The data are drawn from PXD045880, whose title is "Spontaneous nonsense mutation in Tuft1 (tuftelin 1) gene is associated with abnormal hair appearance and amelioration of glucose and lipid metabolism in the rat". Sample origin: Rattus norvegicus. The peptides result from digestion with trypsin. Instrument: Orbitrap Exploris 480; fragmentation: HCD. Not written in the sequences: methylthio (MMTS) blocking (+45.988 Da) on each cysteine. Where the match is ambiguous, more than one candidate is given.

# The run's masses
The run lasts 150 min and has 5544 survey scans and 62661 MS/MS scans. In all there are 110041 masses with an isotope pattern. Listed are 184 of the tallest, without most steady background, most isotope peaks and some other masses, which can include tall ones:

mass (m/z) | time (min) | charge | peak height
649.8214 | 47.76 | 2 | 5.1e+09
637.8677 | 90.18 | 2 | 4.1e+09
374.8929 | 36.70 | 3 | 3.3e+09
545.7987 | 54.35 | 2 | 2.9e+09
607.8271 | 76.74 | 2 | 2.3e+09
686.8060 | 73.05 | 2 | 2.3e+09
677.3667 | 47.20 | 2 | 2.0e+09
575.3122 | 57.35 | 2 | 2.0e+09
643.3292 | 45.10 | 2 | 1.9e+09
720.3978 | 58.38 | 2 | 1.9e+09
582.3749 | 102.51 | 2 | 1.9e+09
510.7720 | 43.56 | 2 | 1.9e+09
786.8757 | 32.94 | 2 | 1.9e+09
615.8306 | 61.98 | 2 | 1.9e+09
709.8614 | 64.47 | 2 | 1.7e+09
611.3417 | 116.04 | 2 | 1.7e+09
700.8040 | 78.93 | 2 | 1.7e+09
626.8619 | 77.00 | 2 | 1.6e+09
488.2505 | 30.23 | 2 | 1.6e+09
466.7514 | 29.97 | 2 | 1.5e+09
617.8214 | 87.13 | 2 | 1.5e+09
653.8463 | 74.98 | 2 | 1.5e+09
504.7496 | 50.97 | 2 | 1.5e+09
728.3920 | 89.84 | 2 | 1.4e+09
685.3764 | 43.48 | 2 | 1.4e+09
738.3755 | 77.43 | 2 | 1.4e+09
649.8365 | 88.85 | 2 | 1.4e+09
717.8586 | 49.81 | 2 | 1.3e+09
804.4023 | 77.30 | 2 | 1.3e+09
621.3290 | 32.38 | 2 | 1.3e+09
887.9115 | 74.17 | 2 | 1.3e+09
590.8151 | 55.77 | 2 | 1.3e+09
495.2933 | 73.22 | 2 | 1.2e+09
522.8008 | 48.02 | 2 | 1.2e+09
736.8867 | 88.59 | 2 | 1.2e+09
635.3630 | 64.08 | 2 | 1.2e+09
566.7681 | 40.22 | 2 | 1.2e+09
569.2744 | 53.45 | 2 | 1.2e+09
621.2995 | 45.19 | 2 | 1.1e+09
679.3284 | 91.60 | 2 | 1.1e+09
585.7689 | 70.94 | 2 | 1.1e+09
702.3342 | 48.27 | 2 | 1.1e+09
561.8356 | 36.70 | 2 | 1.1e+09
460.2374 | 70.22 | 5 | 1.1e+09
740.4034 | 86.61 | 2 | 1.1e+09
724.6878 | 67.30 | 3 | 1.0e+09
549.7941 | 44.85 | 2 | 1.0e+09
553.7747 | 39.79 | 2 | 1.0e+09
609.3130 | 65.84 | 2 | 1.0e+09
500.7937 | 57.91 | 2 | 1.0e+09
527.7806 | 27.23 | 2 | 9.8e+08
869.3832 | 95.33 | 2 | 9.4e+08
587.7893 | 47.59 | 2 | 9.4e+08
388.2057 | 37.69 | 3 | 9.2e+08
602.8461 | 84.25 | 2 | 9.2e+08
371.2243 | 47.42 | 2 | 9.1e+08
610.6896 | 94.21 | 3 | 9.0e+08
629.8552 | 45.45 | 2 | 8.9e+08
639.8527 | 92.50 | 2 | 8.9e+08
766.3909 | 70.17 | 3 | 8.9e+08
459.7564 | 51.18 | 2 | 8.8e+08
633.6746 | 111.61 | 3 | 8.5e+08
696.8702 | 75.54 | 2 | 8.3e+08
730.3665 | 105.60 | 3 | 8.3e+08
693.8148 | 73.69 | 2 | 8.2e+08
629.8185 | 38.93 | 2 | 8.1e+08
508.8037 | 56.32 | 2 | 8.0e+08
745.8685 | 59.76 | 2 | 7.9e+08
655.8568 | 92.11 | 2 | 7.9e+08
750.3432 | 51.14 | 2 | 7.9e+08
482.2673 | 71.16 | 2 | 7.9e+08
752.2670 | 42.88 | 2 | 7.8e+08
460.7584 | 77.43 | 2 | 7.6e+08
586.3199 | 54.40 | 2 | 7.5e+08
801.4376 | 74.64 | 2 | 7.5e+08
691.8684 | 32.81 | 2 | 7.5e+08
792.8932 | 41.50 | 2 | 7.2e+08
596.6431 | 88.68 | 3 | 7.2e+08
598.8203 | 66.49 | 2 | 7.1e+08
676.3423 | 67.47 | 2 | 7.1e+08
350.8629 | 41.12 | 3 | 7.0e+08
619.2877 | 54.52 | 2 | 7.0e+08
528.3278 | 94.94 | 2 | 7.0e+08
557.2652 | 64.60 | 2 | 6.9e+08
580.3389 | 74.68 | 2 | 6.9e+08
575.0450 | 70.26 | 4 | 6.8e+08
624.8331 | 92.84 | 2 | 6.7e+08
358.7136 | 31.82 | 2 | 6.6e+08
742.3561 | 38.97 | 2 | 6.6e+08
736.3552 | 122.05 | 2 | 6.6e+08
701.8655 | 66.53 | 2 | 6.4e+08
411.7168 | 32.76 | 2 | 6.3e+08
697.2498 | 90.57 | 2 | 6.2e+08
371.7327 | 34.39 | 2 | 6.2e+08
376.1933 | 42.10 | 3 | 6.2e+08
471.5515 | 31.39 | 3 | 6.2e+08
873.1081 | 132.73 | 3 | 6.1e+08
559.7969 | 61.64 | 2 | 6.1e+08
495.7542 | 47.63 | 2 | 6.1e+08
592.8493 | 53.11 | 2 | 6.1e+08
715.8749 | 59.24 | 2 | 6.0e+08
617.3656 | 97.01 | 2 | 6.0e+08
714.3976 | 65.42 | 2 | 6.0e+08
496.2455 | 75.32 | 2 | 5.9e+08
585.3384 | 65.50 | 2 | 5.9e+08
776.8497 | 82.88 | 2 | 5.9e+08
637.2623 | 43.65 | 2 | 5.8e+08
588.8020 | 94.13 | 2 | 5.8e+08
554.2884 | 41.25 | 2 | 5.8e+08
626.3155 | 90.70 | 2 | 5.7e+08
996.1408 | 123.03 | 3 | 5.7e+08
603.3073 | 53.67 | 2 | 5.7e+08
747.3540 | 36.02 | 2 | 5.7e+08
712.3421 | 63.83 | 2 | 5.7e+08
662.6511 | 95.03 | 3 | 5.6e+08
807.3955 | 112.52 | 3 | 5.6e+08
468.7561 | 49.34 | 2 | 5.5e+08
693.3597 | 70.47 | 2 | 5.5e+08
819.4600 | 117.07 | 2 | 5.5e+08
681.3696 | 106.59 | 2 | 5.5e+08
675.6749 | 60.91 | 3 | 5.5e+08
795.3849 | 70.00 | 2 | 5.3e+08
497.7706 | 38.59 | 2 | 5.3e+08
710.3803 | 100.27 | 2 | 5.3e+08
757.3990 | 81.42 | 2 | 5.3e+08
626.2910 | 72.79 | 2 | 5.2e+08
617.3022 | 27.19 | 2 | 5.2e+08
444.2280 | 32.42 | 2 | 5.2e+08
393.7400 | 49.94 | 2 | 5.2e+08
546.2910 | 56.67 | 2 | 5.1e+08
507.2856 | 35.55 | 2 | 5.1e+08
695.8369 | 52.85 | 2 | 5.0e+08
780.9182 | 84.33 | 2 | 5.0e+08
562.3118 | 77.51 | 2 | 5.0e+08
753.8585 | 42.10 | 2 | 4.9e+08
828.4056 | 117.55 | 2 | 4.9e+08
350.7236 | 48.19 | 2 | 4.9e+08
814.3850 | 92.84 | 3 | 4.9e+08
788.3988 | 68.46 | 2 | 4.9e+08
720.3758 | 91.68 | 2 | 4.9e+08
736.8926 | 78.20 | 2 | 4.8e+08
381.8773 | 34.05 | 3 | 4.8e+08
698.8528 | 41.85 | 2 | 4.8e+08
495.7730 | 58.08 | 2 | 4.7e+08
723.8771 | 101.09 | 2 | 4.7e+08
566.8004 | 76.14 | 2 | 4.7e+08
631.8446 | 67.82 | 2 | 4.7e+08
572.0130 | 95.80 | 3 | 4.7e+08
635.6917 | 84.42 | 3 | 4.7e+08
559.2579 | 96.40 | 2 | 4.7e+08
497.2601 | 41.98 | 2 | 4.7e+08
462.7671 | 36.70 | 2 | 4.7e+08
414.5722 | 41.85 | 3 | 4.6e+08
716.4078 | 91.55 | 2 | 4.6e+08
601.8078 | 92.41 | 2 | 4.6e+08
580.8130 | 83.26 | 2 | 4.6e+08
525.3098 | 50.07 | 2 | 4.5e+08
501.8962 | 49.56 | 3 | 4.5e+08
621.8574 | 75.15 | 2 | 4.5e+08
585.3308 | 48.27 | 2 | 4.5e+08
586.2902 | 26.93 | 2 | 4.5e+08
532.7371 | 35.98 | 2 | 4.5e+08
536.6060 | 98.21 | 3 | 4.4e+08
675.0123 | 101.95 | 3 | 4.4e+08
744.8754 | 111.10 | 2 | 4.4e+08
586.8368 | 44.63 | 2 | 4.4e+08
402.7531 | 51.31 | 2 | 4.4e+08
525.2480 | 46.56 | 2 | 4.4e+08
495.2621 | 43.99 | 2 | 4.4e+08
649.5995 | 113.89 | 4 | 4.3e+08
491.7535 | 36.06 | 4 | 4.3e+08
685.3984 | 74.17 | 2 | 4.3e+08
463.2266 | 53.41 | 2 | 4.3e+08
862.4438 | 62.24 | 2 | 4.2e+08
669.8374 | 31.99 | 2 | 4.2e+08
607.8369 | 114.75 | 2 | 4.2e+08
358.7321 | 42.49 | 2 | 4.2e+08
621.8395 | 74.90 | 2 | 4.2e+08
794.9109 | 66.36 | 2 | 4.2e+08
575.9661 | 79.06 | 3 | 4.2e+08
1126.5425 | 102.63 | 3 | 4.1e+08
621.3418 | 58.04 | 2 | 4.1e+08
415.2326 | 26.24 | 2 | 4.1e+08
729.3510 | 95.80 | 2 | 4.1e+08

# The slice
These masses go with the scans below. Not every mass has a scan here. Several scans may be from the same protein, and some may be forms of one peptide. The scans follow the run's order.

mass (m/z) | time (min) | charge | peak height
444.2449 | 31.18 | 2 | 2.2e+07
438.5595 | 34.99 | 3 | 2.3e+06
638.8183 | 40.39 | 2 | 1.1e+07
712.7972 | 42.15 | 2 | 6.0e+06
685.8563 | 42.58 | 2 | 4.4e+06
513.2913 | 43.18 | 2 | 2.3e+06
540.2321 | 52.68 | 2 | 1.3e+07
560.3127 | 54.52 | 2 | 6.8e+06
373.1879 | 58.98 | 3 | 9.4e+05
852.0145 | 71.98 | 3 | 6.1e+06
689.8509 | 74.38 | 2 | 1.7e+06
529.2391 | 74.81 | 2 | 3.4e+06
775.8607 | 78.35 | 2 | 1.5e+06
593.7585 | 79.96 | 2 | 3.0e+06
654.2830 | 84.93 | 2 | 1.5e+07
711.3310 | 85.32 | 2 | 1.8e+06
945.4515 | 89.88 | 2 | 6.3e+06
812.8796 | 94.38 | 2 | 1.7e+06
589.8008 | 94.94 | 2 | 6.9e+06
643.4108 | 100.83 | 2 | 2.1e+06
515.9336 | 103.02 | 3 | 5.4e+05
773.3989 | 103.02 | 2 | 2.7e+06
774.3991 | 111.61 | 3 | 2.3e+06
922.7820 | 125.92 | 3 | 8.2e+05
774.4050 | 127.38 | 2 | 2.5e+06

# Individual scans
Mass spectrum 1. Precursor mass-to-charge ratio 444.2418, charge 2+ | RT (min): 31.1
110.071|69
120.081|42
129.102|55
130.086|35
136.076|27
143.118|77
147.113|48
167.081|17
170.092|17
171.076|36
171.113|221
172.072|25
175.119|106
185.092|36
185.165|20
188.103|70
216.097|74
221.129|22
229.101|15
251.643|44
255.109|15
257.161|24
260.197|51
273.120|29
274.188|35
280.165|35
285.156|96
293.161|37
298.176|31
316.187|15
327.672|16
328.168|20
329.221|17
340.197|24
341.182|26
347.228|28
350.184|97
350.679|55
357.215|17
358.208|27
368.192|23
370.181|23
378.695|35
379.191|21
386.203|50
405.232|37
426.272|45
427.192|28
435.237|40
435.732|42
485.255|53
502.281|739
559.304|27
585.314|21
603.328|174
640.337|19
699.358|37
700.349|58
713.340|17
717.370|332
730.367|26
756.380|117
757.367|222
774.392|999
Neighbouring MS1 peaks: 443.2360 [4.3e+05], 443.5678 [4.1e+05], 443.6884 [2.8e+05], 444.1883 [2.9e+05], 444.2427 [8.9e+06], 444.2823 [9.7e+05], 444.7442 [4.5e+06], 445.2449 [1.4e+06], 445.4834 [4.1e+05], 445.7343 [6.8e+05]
Peak labels: y1+ (175.12) | y2+ (274.19) | y3+ (405.23) | y4+ (502.28) | y4++ (251.64) | y5+ (603.33) | y6+ (717.37) | y7+ (774.39) | b2+ (171.11) | b3+ (285.16) | b4+ (386.20) | y4-NH3+ (485.26) | y5-H2O+ (585.31) | y5-H2O++ (293.16) | y6-H2O+ (699.36) | y6-NH3+ (700.35) | y6-H2O++ (350.18) | y6-NH3++ (350.68) | y7-H2O+ (756.38) | y7-NH3+ (757.37) | y7-H2O++ (378.70) | y7-NH3++ (379.19) | b4-H2O+ (368.19) | a2+ (143.12) | a3+ (257.16) | a4+ (358.21) | p-H2O++ (435.24) | p-NH3++ (435.73) | internal-GN (172.07) | internal-NT-CO (188.10) | internal-NT (216.10) | internal-PM (229.10) | internal-GNT-H2O (255.11) | internal-GNT (273.12) | internal-PMV (328.17)
Sequence: IGNTPMVR (0.99)
From: Cystathionine beta-synthase (Cbs, P32232)

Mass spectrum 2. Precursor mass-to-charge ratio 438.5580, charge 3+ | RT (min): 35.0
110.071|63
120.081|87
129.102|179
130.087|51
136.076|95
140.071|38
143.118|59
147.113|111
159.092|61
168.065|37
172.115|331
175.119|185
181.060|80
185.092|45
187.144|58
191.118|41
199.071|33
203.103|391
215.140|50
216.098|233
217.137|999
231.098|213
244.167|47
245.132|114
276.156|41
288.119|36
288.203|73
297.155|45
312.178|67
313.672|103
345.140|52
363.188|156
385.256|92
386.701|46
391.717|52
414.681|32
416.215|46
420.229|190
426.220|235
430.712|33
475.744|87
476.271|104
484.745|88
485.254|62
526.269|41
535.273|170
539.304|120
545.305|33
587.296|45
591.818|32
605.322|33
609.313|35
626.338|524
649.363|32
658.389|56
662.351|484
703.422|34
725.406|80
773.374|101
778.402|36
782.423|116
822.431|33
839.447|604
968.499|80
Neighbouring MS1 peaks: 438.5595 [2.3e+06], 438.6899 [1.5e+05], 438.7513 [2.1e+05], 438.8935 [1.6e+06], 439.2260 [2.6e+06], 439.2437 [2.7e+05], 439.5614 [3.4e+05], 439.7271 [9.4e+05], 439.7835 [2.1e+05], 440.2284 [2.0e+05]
Peak labels: y1+ (175.12) | y2+ (312.18) | y3+ (426.22) | y4+ (539.30) | y5+ (626.34) | y5++ (313.67) | y6+ (725.41) | y7+ (782.42) | y7++ (391.72) | y8+ (839.45) | y8++ (420.23) | y9+ (968.50) | y9++ (484.75) | y10++ (535.27) | y11++ (591.82) | b2+ (245.13) | y5-NH3+ (609.31) | y9-H2O++ (475.74) | y10-H2O++ (526.27) | a2+ (217.14) | internal-IT-CO (187.14) | internal-TE-CO (203.10) | internal-IT (215.14) | internal-TE (231.10) | internal-TEG (288.12) | internal-TEGG (345.14) | imm. H (110.07)
Sequence: MITEGGVSINHR (0.99)
From: Tyrosine--tRNA ligase, mitochondrial (Yars2, Q5I0L3)

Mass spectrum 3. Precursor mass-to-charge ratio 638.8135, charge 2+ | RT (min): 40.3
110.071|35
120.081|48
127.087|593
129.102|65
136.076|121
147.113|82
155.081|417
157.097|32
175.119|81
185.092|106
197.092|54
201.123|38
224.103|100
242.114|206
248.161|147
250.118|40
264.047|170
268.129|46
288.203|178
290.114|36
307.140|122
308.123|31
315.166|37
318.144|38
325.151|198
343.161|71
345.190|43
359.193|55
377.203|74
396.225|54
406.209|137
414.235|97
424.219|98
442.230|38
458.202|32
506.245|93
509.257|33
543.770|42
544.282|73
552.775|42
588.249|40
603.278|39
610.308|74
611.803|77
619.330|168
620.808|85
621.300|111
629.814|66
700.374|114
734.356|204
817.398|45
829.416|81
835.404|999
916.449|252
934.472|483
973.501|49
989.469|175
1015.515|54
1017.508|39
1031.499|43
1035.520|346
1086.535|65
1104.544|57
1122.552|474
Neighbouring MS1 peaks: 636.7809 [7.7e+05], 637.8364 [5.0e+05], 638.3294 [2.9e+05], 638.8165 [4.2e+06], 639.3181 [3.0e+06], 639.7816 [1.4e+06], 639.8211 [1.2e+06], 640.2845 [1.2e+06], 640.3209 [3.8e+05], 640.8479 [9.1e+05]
Peak labels: y1+ (147.11) | y2+ (248.16) | y3+ (377.20) | y4+ (506.25) | y5+ (619.33) | y6+ (734.36) | y7+ (835.40) | y8+ (934.47) | y9+ (1035.52) | y10+ (1122.55) | y11++ (610.31) | b2+ (155.08) | b3+ (242.11) | b4+ (343.16) | b5+ (442.23) | y1-H2O+ (129.10) | y3-H2O+ (359.19) | y7-H2O+ (817.40) | y9-H2O+ (1017.51) | y9-H2O++ (509.26) | y10-H2O+ (1104.54) | y10-H2O++ (552.78) | b3-H2O+ (224.10) | b4-H2O+ (325.15) | b5-H2O+ (424.22) | a2+ (127.09) | a4+ (315.17) | a5+ (414.24) | p-H2O++ (629.81) | internal-PS-CO (157.10) | internal-PS (185.09) | internal-TV (201.12)
Sequence: GPSTVTDLEETK (0.90)
From: AP-2 complex subunit alpha-2 (Ap2a2, P18484)

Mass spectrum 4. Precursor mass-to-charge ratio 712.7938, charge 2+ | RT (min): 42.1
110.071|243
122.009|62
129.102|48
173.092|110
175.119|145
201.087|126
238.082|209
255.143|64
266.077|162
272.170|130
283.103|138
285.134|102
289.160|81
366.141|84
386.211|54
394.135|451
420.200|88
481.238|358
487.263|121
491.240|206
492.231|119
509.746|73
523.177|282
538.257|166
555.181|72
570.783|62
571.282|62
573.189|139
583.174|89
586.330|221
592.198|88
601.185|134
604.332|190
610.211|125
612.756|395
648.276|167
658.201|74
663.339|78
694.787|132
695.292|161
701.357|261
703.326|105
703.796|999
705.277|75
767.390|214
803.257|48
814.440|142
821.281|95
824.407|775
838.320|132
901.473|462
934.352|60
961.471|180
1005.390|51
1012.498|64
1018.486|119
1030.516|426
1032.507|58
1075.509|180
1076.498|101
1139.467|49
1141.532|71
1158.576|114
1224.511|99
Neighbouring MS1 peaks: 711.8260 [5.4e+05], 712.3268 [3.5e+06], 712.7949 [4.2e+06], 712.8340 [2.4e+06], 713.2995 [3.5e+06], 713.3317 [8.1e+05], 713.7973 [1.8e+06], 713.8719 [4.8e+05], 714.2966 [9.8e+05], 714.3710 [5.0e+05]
Peak labels: y1+ (175.12) | y2+ (289.16) | y3+ (420.20) | y4+ (491.24) | y6+ (767.39) | y7+ (824.41) | y8+ (961.47) | y8++ (481.24) | y9+ (1018.49) | y9++ (509.75) | y10+ (1075.51) | y10++ (538.26) | y11+ (1224.51) | y11++ (612.76) | y12++ (648.28) | b2+ (201.09) | b6+ (601.19) | b7+ (658.20) | b9+ (934.35) | b10+ (1005.39) | b6-H2O+ (583.17) | b8-H2O+ (803.26) | a2+ (173.09) | a6+ (573.19) | p-H2O++ (703.80) | imm. H (110.07)
Sequence: EACGGHGYLAMNR (0.90)
From: a variant or close relative of Peroxisomal acyl-coenzyme A oxidase 3 (Acox3, Q63448)

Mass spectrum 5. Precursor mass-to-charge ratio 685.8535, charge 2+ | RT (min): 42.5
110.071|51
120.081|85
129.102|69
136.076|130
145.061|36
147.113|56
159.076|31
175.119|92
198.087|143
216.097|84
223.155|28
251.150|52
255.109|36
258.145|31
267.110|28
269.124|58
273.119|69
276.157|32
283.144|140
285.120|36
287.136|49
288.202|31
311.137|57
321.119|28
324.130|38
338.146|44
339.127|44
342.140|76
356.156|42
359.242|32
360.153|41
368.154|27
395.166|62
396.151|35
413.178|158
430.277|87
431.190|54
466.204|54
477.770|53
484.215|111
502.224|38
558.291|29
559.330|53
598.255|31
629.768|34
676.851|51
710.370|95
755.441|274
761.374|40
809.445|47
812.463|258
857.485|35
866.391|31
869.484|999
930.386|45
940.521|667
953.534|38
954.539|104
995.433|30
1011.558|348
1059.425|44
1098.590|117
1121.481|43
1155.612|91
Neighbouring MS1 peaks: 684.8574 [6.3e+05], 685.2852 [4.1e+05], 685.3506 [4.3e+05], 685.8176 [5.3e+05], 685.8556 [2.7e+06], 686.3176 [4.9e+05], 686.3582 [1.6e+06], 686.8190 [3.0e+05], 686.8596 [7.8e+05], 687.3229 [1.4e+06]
Peak labels: y1+ (175.12) | y2+ (288.20) | y3+ (359.24) | y4+ (430.28) | y7+ (755.44) | y8+ (812.46) | y9+ (869.48) | y10+ (940.52) | y11+ (1011.56) | y12+ (1098.59) | y13+ (1155.61) | b2+ (145.06) | b3+ (216.10) | b4+ (273.12) | b5+ (360.15) | b6+ (431.19) | b7+ (502.22) | b3-H2O+ (198.09) | b4-H2O+ (255.11) | b5-H2O+ (342.14) | b6-H2O+ (413.18) | b7-H2O+ (484.22) | b9-H2O+ (598.26) | p-H2O++ (676.85) | internal-SA (159.08) | internal-AGSA (287.14)
Sequence: GSAGSAAGGPVEAAIR (0.99)
From: BolA-like protein 1 (Bola1, A0A8I6AAH7)

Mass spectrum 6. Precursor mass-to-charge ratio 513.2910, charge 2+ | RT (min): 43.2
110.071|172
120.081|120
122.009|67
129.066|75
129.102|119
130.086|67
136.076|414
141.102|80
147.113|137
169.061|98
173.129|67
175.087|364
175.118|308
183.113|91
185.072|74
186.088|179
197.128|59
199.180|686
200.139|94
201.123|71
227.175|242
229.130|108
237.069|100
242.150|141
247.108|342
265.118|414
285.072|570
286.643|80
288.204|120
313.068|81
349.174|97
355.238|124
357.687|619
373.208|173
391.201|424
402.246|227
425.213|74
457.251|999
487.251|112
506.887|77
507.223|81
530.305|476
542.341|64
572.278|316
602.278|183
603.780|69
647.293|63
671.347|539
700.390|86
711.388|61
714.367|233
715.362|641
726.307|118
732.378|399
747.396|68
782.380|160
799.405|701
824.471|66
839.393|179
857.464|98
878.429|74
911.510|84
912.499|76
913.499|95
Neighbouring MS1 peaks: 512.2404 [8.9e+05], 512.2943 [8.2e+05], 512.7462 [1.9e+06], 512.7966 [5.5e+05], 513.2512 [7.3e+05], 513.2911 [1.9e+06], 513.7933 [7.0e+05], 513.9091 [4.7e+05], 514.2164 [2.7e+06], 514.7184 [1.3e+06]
Peak labels: y1+ (175.12) | y4+ (457.25) | y4++ (229.13) | y5+ (572.28) | y5++ (286.64) | y6+ (671.35) | y7+ (799.41) | b2+ (227.18) | b3+ (355.24) | y7-NH3+ (782.38) | y7-H2O++ (391.20) | a2+ (199.18)
Sequence: LLQVDPNAR (0.99)
From: Phosphorylase b kinase gamma catalytic chain, liver/testis isoform (Phkg2, P31325)

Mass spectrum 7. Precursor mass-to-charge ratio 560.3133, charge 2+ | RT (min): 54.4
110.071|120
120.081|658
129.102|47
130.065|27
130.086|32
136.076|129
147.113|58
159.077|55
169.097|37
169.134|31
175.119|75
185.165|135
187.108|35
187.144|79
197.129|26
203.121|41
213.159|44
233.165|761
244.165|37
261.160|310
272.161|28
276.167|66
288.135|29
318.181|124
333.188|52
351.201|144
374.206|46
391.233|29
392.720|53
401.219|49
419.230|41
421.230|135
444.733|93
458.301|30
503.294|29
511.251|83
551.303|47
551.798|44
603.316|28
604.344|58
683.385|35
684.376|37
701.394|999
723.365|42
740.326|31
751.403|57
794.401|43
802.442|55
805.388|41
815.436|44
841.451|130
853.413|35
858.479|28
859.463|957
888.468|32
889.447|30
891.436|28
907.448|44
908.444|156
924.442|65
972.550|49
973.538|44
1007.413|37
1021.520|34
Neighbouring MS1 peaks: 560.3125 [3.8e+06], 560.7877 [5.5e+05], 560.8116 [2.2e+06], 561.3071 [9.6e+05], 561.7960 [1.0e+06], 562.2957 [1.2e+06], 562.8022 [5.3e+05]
Peak labels: y1+ (175.12) | y4+ (503.29) | y5+ (604.34) | y6+ (701.39) | y6++ (351.20) | y7+ (802.44) | y8+ (859.46) | y9+ (972.55) | b2+ (261.16) | b3+ (318.18) | b4+ (419.23) | y6-H2O+ (683.39) | y7-H2O++ (392.72) | y8-H2O+ (841.45) | y8-H2O++ (421.23) | b4-H2O+ (401.22) | a2+ (233.17) | a4+ (391.23) | p-H2O++ (551.30) | p-NH3++ (551.80) | internal-GT (159.08) | internal-LGT (272.16) | imm. F (120.08)
Sequence: FLGTPTTNLR (0.99)
From: Steryl-sulfatase (Sts, P15589)

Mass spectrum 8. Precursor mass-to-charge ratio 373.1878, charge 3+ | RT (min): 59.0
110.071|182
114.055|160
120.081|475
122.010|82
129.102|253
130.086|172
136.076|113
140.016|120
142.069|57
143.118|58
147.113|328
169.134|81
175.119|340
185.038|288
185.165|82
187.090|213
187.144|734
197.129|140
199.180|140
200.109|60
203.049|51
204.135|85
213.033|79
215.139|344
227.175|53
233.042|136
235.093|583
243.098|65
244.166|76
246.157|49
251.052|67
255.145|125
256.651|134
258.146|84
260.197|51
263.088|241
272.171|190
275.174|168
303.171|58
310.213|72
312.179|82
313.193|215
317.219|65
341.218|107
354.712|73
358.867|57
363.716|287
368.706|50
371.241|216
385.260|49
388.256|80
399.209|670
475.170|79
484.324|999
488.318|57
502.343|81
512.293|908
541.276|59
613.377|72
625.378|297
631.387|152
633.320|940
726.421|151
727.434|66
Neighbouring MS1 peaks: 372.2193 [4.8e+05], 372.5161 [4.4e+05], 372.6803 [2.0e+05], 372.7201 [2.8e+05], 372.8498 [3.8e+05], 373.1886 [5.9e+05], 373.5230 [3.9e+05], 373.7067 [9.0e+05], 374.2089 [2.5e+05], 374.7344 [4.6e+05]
Peak labels: y1+ (175.12) | y2+ (312.18) | y3+ (399.21) | y3++ (200.11) | y4+ (512.29) | y4++ (256.65) | y5+ (625.38) | y5++ (313.19) | y6+ (726.42) | y6++ (363.72) | y6-H2O++ (354.71) | b4-H2O+ (475.17) | a2+ (251.05) | imm. H (110.07)
Sequence: ECLTLLSHR (0.99)
From: Metaxin-1 (Mtx1, A0A0G2JU49)

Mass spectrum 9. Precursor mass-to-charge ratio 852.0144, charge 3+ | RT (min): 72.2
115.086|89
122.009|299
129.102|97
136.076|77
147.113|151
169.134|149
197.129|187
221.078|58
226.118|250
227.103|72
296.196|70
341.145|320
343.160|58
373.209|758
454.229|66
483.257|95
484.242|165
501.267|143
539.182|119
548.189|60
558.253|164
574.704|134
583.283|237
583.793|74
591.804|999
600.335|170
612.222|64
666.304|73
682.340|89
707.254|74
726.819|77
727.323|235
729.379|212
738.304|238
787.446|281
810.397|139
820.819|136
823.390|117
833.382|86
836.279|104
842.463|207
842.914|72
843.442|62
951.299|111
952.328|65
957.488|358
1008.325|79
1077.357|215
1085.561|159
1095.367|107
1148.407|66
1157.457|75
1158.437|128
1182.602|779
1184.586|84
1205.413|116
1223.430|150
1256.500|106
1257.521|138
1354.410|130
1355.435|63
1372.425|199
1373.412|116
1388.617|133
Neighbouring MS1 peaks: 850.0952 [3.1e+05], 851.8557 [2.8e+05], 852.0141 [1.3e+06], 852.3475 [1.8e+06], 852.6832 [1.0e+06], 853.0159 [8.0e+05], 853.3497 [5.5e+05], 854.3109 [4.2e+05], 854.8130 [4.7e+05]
Peak labels: y1+ (147.11) | y3+ (373.21) | y4+ (501.27) | y5+ (600.34) | y6+ (729.38) | y7+ (842.46) | y8+ (957.49) | y10+ (1182.60) | y10++ (591.80) | y11++ (666.30) | y12+ (1388.62) | b4+ (343.16) | b6+ (558.25) | b7+ (707.25) | b11+ (1095.37) | b13+ (1223.43) | b14+ (1372.43) | y1-H2O+ (129.10) | y4-H2O+ (483.26) | y4-NH3+ (484.24) | y10-NH3++ (583.28) | b11-H2O+ (1077.36) | b12-H2O+ (1148.41) | b13-H2O+ (1205.41) | b14-H2O+ (1354.41) | internal-PQ (226.12) | internal-PE (227.10) | internal-PQD (341.15) | internal-PQDL (454.23) | internal-PQDLEV (682.34)
Sequence: PSGTSQCEDGSAGCPQDLEVQPEK (0.99)
From: Cystathionine beta-synthase (Cbs, P32232)

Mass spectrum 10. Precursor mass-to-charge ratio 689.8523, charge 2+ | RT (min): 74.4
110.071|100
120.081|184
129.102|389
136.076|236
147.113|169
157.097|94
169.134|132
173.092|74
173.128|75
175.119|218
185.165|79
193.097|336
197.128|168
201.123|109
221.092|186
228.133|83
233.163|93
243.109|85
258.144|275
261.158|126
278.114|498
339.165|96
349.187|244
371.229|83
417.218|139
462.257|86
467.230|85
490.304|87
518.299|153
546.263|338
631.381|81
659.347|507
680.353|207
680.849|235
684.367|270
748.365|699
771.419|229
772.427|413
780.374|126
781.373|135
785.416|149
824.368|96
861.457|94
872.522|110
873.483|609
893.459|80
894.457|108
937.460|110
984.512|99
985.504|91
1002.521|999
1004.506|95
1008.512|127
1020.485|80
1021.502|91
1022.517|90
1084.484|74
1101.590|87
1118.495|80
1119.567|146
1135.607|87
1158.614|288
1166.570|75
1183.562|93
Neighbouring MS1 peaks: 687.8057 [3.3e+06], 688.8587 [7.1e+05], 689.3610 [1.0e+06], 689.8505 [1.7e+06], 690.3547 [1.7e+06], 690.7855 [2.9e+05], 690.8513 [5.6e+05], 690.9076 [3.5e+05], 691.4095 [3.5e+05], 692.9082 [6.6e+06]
Peak labels: y1+ (175.12) | y3+ (417.22) | y4+ (546.26) | y5+ (659.35) | y6+ (772.43) | y7+ (873.48) | y8+ (1002.52) | y9+ (1101.59) | y10+ (1158.61) | b2+ (221.09) | b3+ (278.11) | y8-H2O+ (984.51) | y8-NH3+ (985.50) | a2+ (193.10) | p-H2O++ (680.85) | internal-GV-CO (129.10) | internal-GV (157.10) | internal-QN (243.11) | imm. Y (136.08)
Sequence: GYGVETLLEQNR (0.99)
From: Constitutive coactivator of peroxisome proliferator-activated receptor gamma (Fam120b, A0A0G2K8J8)

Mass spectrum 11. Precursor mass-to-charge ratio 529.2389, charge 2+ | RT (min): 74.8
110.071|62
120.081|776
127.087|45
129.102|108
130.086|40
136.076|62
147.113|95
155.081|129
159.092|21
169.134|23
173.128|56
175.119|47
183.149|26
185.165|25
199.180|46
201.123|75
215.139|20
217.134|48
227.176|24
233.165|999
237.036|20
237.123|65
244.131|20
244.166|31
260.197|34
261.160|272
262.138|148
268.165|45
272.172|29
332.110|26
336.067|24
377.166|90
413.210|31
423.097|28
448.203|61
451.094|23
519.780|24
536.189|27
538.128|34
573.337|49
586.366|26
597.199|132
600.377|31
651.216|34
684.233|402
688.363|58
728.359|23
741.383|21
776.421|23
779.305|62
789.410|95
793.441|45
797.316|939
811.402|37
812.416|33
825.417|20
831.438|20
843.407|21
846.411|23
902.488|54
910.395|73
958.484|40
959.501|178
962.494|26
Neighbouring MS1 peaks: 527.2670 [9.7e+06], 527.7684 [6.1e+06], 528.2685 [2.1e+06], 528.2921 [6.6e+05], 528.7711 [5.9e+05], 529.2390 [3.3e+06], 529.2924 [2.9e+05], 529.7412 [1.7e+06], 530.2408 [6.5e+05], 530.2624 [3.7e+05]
Peak labels: y1+ (147.11) | y2+ (262.14) | y3+ (377.17) | y4+ (448.20) | y5+ (597.20) | y6+ (684.23) | y7+ (797.32) | y8+ (910.40) | b2+ (261.16) | y1-H2O+ (129.10) | y1-NH3+ (130.09) | y2-H2O+ (244.13) | y7-H2O+ (779.31) | a2+ (233.17) | internal-LS-CO (173.13) | internal-IL-CO (199.18) | internal-LS (201.12) | internal-IL (227.18) | internal-SC (237.04) | internal-CAD (336.07) | internal-SCAD (423.10) | internal-CADD (451.09) | imm. F (120.08)
Sequence: FILSCADDK (0.99)
From: Platelet-activating factor acetylhydrolase IB subunit alpha (Pafah1b1, P63004)

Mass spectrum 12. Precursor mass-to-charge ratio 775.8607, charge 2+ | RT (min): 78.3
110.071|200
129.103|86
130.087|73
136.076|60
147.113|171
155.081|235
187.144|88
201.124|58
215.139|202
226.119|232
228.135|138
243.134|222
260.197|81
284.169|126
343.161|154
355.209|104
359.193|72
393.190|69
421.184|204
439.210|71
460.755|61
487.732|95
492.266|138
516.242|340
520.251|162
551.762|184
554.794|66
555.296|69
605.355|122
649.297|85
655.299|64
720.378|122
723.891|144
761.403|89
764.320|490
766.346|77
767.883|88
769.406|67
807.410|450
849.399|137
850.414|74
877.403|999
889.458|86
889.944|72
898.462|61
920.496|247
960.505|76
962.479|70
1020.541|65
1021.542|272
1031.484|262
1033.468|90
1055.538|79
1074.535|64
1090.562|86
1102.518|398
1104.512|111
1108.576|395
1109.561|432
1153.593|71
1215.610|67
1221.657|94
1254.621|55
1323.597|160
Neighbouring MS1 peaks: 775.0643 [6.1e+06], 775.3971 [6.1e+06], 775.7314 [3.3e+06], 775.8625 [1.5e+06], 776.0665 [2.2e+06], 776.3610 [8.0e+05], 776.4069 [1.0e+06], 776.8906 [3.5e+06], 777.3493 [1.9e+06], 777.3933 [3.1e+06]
Peak labels: y1+ (147.11) | y7+ (761.40) | y8+ (889.46) | y9+ (960.51) | y12+ (1323.60) | b2+ (228.14) | b3+ (343.16) | y1-H2O+ (129.10) | y1-NH3+ (130.09)
Sequence: VQDVCAQGEDILSK (0.90)
From: Spectrin alpha chain, erythrocytic 1 (Spta1, D4A678)

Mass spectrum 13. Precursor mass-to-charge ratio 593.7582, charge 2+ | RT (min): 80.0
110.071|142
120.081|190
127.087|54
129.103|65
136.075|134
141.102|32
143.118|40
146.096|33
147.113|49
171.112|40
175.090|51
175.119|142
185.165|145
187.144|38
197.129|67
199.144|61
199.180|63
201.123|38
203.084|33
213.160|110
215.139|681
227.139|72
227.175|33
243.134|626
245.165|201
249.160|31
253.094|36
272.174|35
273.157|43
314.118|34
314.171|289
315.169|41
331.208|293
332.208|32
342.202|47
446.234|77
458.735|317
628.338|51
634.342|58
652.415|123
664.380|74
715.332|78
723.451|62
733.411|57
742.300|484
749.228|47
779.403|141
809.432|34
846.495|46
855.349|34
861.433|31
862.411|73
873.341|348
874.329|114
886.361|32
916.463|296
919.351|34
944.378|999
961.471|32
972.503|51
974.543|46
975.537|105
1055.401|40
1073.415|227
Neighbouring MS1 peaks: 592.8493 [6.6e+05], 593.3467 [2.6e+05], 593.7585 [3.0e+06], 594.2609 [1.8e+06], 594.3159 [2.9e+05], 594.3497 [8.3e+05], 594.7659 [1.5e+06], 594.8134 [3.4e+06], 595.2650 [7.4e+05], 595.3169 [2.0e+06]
Peak labels: y1+ (175.12) | y3+ (331.21) | y4+ (446.23) | y6+ (742.30) | y7+ (873.34) | y8+ (944.38) | y9+ (1073.42) | b2+ (243.13) | b3+ (314.17) | y9-H2O+ (1055.40) | a2+ (215.14) | internal-AM-CO (175.09) | internal-AM (203.08) | imm. F (120.08)
Sequence: LEAMCFDGVR (0.99)
From: Eukaryotic translation initiation factor 1A (Eif1a, Q6VV72)

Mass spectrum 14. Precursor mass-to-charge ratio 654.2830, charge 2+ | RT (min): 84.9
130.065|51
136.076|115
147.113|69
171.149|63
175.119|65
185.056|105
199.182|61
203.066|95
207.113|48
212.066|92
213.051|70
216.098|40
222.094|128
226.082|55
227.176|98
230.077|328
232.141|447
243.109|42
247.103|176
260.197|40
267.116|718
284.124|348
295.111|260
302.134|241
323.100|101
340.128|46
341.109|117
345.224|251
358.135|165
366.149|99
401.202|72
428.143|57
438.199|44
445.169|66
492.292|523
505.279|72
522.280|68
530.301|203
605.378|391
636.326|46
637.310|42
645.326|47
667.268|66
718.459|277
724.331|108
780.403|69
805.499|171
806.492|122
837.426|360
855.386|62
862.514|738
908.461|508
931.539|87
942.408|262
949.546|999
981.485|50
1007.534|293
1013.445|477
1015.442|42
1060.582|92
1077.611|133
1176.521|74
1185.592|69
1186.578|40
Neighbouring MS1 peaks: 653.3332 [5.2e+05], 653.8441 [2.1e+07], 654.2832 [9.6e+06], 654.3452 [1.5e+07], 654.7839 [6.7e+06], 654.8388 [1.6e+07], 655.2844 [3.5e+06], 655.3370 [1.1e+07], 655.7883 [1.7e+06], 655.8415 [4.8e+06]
Peak labels: y1+ (147.11) | y2+ (260.20) | y4+ (522.28) | y5+ (637.31) | y6+ (724.33) | y7+ (855.39) | y8+ (942.41) | y9+ (1013.45) | y10+ (1176.52) | b2+ (295.11) | b3+ (366.15) | a2+ (267.12) | imm. Y (136.08)
Sequence: MYASMSDCLIK (0.99)
From: Mitochondrial glutamate carrier 1 (Slc25a22, A0A0G2K5L2)
Probably co-isolated: DNQSGSLLFIGR (2+), giving y1+ (175.12) | b2+ (230.08) | y2+ (232.14) | y3+ (345.22) | b3+ (358.14) | b4+ (445.17) | y4+ (492.29) | y5+ (605.38) | y6+ (718.46) | y7+ (805.50) | y8+ (862.51) | y9+ (949.55) | y10+ (1077.61)

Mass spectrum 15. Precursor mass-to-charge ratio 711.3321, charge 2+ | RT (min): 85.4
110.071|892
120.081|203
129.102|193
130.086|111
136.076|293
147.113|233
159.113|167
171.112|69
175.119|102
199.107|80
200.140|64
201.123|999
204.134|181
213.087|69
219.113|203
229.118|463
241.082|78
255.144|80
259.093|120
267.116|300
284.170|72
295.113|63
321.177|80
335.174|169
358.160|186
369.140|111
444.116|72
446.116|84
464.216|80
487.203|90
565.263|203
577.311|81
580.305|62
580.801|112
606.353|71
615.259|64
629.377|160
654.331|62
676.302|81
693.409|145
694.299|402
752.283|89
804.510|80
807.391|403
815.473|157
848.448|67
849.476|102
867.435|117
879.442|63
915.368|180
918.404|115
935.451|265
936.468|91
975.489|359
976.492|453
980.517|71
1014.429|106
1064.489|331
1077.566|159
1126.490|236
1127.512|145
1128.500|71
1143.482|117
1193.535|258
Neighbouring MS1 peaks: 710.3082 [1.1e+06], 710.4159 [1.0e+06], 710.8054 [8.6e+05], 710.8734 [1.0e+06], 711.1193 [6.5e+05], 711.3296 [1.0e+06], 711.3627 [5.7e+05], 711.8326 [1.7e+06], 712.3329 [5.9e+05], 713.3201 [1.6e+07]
Peak labels: y1+ (147.11) | y2+ (204.13) | y3+ (335.17) | y4+ (464.22) | y5+ (565.26) | y7+ (807.39) | y8+ (935.45) | y9+ (1064.49) | y10+ (1193.54) | b2+ (229.12) | b3+ (358.16) | b4+ (487.20) | b5+ (615.26) | y1-H2O+ (129.10) | y1-NH3+ (130.09) | y6-H2O+ (676.30) | a2+ (201.12)
Sequence: DLEEQIETEMGK (0.99)
From: Coiled-coil domain-containing protein 22 (Ccdc22, P86182)

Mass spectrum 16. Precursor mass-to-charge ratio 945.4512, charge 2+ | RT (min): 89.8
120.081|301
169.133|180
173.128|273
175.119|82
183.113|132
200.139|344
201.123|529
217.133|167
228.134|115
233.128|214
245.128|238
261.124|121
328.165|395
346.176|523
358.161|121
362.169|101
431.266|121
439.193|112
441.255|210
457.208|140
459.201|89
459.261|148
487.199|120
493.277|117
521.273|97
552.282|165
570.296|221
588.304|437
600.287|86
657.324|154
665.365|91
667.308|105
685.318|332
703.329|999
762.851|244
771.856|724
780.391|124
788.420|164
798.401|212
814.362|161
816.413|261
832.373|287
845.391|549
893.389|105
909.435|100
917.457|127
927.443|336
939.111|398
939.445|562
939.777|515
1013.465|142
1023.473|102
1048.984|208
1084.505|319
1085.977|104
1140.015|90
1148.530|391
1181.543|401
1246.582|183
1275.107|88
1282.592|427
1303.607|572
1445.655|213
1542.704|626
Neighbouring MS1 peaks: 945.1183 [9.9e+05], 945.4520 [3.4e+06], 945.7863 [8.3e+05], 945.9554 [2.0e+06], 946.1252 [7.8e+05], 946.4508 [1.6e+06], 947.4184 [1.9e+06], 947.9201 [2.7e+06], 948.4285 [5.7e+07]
Peak labels: y1+ (175.12) | y5+ (665.37) | y6+ (780.39) | y7+ (909.44) | y8+ (1023.47) | y10+ (1181.54) | y11+ (1282.59) | y12+ (1445.66) | y13+ (1542.70) | y13++ (771.86) | y14++ (845.39) | b2+ (201.12) | y13-H2O++ (762.85) | b2-H2O+ (183.11) | a2+ (173.13) | internal-DEL (358.16) | internal-PYT (362.17) | imm. F (120.08)
Sequence: TVFPYTGTNEDELTFR (0.99)
From: CD2-associated protein (Cd2ap, F1LRS8)

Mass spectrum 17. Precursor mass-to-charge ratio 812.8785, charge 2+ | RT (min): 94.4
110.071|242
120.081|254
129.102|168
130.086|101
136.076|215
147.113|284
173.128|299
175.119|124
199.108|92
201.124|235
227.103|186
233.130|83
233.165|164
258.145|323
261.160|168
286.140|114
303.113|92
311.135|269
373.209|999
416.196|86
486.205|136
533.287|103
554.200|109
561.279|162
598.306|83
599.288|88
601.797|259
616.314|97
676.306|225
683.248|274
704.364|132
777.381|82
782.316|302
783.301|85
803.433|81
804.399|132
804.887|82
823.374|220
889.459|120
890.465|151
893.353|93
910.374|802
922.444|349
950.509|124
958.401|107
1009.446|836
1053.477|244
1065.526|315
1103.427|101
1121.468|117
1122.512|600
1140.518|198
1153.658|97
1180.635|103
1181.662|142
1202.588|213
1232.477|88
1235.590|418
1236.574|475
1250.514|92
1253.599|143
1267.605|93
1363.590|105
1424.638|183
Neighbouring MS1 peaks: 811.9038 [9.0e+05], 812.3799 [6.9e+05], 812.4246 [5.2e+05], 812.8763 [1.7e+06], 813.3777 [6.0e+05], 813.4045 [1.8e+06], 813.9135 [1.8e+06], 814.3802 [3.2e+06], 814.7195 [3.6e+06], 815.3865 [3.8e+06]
Peak labels: y1+ (175.12) | y4+ (554.20) | y5+ (683.25) | y6+ (782.32) | y7+ (910.37) | y8+ (1009.45) | y10+ (1236.57) | y12+ (1424.64) | b2+ (201.12) | b3+ (258.15) | b6+ (616.31) | y7-NH3+ (893.35) | b5-NH3+ (486.21) | b6-H2O+ (598.31) | b6-NH3+ (599.29) | a2+ (173.13) | internal-GMN (303.11) | internal-LGMN (416.20)
Sequence: SLGMNLVQVETECR (0.99)
From: Coiled-coil domain-containing protein 22 (Ccdc22, P86182)

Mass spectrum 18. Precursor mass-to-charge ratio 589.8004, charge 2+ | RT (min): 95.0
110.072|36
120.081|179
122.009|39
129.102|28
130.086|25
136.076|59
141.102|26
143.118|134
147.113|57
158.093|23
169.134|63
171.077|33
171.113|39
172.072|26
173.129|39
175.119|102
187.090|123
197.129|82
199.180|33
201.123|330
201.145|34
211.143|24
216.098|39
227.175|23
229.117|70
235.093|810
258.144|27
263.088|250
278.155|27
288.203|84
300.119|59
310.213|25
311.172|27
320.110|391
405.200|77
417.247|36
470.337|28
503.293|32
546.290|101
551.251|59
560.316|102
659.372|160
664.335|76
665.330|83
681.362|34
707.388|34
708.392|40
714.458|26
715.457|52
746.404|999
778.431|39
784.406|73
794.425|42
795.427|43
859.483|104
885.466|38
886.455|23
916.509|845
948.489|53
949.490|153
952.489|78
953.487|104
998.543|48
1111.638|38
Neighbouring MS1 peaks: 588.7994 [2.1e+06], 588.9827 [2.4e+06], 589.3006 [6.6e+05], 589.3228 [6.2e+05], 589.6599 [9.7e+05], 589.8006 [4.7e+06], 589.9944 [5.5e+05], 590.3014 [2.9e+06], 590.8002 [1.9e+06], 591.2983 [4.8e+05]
Peak labels: y1+ (175.12) | y2+ (288.20) | y3+ (417.25) | y4+ (546.29) | y5+ (659.37) | y6+ (746.40) | y7+ (859.48) | y8+ (916.51) | b2+ (263.09) | b3+ (320.11) | y1-NH3+ (158.09) | a1+ (122.01) | a2+ (235.09) | internal-LG-CO (143.12) | internal-LG (171.11) | internal-IS-CO (173.13) | internal-IS (201.12) | internal-GIS (258.14)
Sequence: CLGISLEELR (0.99)
From: N-acetylgalactosamine kinase (Galk2, Q5XIG6)
Probably co-isolated: QIEINTISASFGGLASR (3+), giving y5+ (503.29) | y6+ (560.32) | y7+ (707.39) | y10+ (952.49)

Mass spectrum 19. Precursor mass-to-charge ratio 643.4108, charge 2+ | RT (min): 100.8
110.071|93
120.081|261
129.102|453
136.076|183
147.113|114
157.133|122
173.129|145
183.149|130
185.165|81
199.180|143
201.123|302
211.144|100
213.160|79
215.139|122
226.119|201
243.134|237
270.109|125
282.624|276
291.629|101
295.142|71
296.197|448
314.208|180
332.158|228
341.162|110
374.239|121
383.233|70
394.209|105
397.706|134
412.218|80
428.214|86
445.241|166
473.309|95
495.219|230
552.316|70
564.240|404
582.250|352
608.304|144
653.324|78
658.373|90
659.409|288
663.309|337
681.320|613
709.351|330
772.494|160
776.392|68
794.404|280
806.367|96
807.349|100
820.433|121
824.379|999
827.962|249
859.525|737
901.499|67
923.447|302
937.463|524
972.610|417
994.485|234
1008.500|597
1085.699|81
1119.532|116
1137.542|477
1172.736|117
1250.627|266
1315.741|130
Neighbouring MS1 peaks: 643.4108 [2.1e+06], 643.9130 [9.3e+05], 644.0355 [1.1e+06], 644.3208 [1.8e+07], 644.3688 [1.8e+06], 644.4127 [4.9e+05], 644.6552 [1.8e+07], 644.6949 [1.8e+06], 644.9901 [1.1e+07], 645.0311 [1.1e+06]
Peak labels: y1+ (147.11) | y3+ (374.24) | y4+ (473.31) | y6+ (659.41) | y7+ (772.49) | y8+ (859.53) | y9+ (972.61) | y10+ (1085.70) | y11+ (1172.74) | b2+ (201.12) | b3+ (314.21) | y1-H2O+ (129.10) | b3-H2O+ (296.20) | a2+ (173.13)
Sequence: ISIISISVVNLK (0.99)
From: Peroxisomal acyl-coenzyme A oxidase 3 (Acox3, Q63448)

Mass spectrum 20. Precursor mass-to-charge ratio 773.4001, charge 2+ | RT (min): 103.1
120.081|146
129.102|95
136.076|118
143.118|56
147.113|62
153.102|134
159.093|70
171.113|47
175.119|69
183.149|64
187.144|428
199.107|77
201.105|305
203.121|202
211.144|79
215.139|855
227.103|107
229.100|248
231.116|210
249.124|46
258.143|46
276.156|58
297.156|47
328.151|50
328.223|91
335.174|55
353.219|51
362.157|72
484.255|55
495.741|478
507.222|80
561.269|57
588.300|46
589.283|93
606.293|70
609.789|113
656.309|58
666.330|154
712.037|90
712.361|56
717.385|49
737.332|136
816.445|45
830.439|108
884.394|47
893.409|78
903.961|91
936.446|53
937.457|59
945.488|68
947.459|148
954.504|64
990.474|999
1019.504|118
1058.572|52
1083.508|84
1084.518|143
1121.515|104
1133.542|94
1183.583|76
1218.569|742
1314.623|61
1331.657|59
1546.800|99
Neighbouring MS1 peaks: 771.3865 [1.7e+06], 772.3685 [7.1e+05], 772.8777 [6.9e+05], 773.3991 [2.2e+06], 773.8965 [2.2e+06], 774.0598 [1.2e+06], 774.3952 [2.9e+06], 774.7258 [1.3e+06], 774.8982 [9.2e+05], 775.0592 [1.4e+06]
Peak labels: y1+ (147.11) | y3+ (335.17) | y5+ (507.22) | y6+ (606.29) | y7+ (737.33) | y10+ (990.47) | y10++ (495.74) | y11+ (1121.52) | y12+ (1218.57) | y12++ (609.79) | y13+ (1331.66) | y13++ (666.33) | b2+ (215.14) | b3+ (328.22) | y1-H2O+ (129.10) | y13-NH3+ (1314.62) | a2+ (187.14) | internal-LP-CO (183.15) | internal-PM-CO (201.11) | internal-VM-CO (203.12) | internal-LP (211.14) | internal-PM (229.10) | internal-VM (231.12)
Sequence: TLLPMPGVMVGDMGK (0.99)
From: Peroxisomal acyl-coenzyme A oxidase 3 (Acox3, Q63448)

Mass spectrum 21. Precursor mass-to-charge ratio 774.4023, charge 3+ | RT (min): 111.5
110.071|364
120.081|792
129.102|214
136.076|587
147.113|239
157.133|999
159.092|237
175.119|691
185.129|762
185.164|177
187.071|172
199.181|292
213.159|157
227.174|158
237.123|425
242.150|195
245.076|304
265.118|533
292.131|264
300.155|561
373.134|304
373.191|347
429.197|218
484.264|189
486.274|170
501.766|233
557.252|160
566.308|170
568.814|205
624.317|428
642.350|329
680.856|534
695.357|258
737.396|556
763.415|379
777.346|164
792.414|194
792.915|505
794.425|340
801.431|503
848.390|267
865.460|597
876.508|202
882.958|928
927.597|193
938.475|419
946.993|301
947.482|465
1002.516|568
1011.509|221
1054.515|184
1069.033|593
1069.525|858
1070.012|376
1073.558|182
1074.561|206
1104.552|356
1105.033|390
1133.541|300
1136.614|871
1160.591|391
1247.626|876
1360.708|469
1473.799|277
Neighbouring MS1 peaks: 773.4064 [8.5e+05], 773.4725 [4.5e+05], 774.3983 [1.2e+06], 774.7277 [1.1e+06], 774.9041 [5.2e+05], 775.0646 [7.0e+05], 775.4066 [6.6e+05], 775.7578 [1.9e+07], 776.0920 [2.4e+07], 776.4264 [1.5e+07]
Peak labels: y1+ (175.12) | y4+ (566.31) | y5+ (695.36) | y6+ (794.43) | y7+ (865.46) | y8+ (1002.52) | y8++ (501.77) | y9+ (1073.56) | y10+ (1160.59) | y11+ (1247.63) | y11++ (624.32) | y12+ (1360.71) | y12++ (680.86) | y13+ (1473.80) | y13++ (737.40) | y14++ (801.43) | y15++ (882.96) | y16++ (946.99) | y17++ (1011.51) | y18++ (1069.03) | y19++ (1104.55) | b2+ (185.13) | b3+ (300.16) | b4+ (429.20) | b5+ (557.25) | b7+ (848.39) | b9+ (1074.56) | y14-H2O++ (792.41) | y14-NH3++ (792.92) | y16-NH3++ (938.48) | a2+ (157.13) | internal-AD (187.07) | internal-LL-CO (199.18) | internal-LL (227.17) | internal-QL (242.15) | internal-DE (245.08) | internal-QY (292.13) | internal-DEQ (373.13) | imm. H (110.07) | imm. F (120.08) | imm. Y (136.08)
Sequence: LADEQYQLLSSAHAVEMFLR (0.90)
From: Spectrin alpha chain, erythrocytic 1 (Spta1, D4A678)

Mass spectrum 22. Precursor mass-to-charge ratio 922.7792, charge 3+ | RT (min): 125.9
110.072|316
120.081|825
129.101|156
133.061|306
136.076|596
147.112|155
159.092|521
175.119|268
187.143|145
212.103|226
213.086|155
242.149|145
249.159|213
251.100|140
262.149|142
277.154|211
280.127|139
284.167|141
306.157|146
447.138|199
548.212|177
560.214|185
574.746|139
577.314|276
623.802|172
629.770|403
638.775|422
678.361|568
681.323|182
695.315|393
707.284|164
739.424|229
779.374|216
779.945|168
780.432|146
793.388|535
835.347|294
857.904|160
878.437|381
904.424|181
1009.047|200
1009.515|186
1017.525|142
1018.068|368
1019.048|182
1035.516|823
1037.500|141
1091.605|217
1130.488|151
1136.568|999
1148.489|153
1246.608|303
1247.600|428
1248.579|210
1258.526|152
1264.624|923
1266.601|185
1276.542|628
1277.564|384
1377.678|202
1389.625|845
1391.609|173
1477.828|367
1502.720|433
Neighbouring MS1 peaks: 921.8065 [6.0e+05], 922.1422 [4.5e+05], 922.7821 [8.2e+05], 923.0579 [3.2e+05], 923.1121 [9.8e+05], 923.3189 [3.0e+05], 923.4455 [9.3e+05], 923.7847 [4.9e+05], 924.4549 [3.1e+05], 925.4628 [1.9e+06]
Peak labels: y1+ (175.12) | y2+ (306.16) | y5+ (577.31) | y6+ (678.36) | y7+ (793.39) | y9+ (1035.52) | y10+ (1136.57) | y11+ (1264.62) | b2+ (277.15) | b10+ (1148.49) | b10++ (574.75) | b11+ (1276.54) | b11++ (638.78) | b12+ (1389.63) | b12++ (695.32) | b13+ (1502.72) | y8-H2O+ (904.42) | y11-H2O+ (1246.61) | y11-NH3+ (1247.60) | y11-H2O++ (623.80) | b10-H2O+ (1130.49) | b11-H2O+ (1258.53) | b11-H2O++ (629.77) | b15-NH3++ (857.90) | a2+ (249.16) | internal-QL (242.15) | imm. H (110.07) | imm. Y (136.08)
Sequence: YLAALHENCSQLIQTIEDTGTIMR (0.99)
From: Coiled-coil domain-containing protein 22 (Ccdc22, P86182)

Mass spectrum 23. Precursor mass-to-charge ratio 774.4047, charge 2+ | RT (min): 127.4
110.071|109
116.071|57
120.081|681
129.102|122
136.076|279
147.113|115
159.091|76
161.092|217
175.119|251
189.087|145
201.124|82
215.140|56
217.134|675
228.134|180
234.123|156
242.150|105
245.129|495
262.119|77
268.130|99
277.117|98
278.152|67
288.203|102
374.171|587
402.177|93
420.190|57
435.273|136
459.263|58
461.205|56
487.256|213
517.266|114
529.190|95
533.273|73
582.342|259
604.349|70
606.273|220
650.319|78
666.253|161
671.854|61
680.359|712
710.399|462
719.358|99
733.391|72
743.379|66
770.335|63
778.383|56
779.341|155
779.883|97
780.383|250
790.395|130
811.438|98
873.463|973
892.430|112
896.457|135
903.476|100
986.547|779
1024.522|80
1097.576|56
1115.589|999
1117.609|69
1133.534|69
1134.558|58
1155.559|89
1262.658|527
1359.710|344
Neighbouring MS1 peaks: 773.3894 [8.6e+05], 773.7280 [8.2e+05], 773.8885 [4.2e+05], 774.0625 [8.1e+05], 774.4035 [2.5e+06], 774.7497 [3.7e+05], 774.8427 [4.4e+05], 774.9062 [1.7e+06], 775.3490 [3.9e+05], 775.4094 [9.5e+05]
Peak labels: y1+ (175.12) | y2+ (288.20) | y3+ (435.27) | y4+ (582.34) | y5+ (710.40) | y6+ (873.46) | y7+ (986.55) | y8+ (1115.59) | y9+ (1262.66) | y10+ (1359.71) | y10++ (680.36) | b2+ (189.09) | y8-H2O+ (1097.58) | b3-H2O+ (268.13) | a2+ (161.09) | internal-PF-CO (217.13) | internal-PF (245.13) | internal-FE (277.12) | internal-PFE (374.17) | internal-SPFE (461.21) | internal-PFEL (487.26) | internal-PFELY (650.32) | internal-PFELYQ (778.38) | imm. F (120.08) | imm. Y (136.08)
Sequence: TSPFELYQFFIR (0.99)
From: Tyrosine--tRNA ligase, mitochondrial (Yars2, Q5I0L3)
Probably co-isolated: NFSAIINPPQACILAIGASEDK (3+), giving y1+ (147.11) | b2+ (262.12) | b4+ (420.19) | b5+ (533.27) | y6+ (606.27) | y7+ (719.36) | y8+ (790.40) | y9+ (903.48)

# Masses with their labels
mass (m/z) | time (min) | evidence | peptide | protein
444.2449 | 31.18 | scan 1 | IGNTPMVR | Cbs
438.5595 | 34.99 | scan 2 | MITEGGVSINHR | Yars2
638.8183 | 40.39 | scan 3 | GPSTVTDLEETK | Ap2a2
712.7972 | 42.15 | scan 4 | EACGGHGYLAMNR | a variant or close relative of Acox3
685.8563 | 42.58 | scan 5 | GSAGSAAGGPVEAAIR | Bola1
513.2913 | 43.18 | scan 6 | LLQVDPNAR | Phkg2
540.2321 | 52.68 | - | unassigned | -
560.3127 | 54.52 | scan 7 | FLGTPTTNLR | Sts
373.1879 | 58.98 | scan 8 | ECLTLLSHR | Mtx1
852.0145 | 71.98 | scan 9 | PSGTSQCEDGSAGCPQDLEVQPEK | Cbs
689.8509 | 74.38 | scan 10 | GYGVETLLEQNR | Fam120b
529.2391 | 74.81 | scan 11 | FILSCADDK | Pafah1b1
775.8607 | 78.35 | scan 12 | VQDVCAQGEDILSK | Spta1
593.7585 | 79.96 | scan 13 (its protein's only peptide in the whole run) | LEAMCFDGVR | Eif1a (rests on one peptide)
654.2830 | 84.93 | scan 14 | MYASMSDCLIK | Slc25a22
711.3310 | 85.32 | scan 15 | DLEEQIETEMGK | Ccdc22
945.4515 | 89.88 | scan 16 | TVFPYTGTNEDELTFR | Cd2ap
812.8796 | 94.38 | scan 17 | SLGMNLVQVETECR | Ccdc22
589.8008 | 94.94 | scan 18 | CLGISLEELR | Galk2
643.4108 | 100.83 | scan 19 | ISIISISVVNLK | Acox3
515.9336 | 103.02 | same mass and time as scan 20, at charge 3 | TLLPMPGVMVGDMGK | Acox3
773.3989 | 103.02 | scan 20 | TLLPMPGVMVGDMGK | Acox3
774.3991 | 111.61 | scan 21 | LADEQYQLLSSAHAVEMFLR | Spta1
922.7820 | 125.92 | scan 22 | YLAALHENCSQLIQTIEDTGTIMR | Ccdc22
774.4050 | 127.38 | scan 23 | TSPFELYQFFIR | Yars2

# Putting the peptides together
- Scans 1 and 9: 2 peptides of Cystathionine beta-synthase (Cbs, P32232). These scans cover residues 2-25 and 81-88 of its 561 residues.
- Scans 2 and 23: 2 peptides of Tyrosine--tRNA ligase, mitochondrial (Yars2, Q5I0L3). These scans cover residues 291-302 and 422-433 of its 471 residues.
- Scans 4, 19 and 20: 3 peptides of Peroxisomal acyl-coenzyme A oxidase 3 (Acox3, Q63448) or of its close relatives.
- Scans 12 and 21: 2 peptides of Spectrin alpha chain, erythrocytic 1 (Spta1, D4A678). These scans cover residues 1169-1188 and 1873-1886 of its 2415 residues.
- Scans 15, 17 and 22: 3 peptides of Coiled-coil domain-containing protein 22 (Ccdc22, P86182). These scans cover residues 357-370, 559-582 and 586-597 of its 627 residues.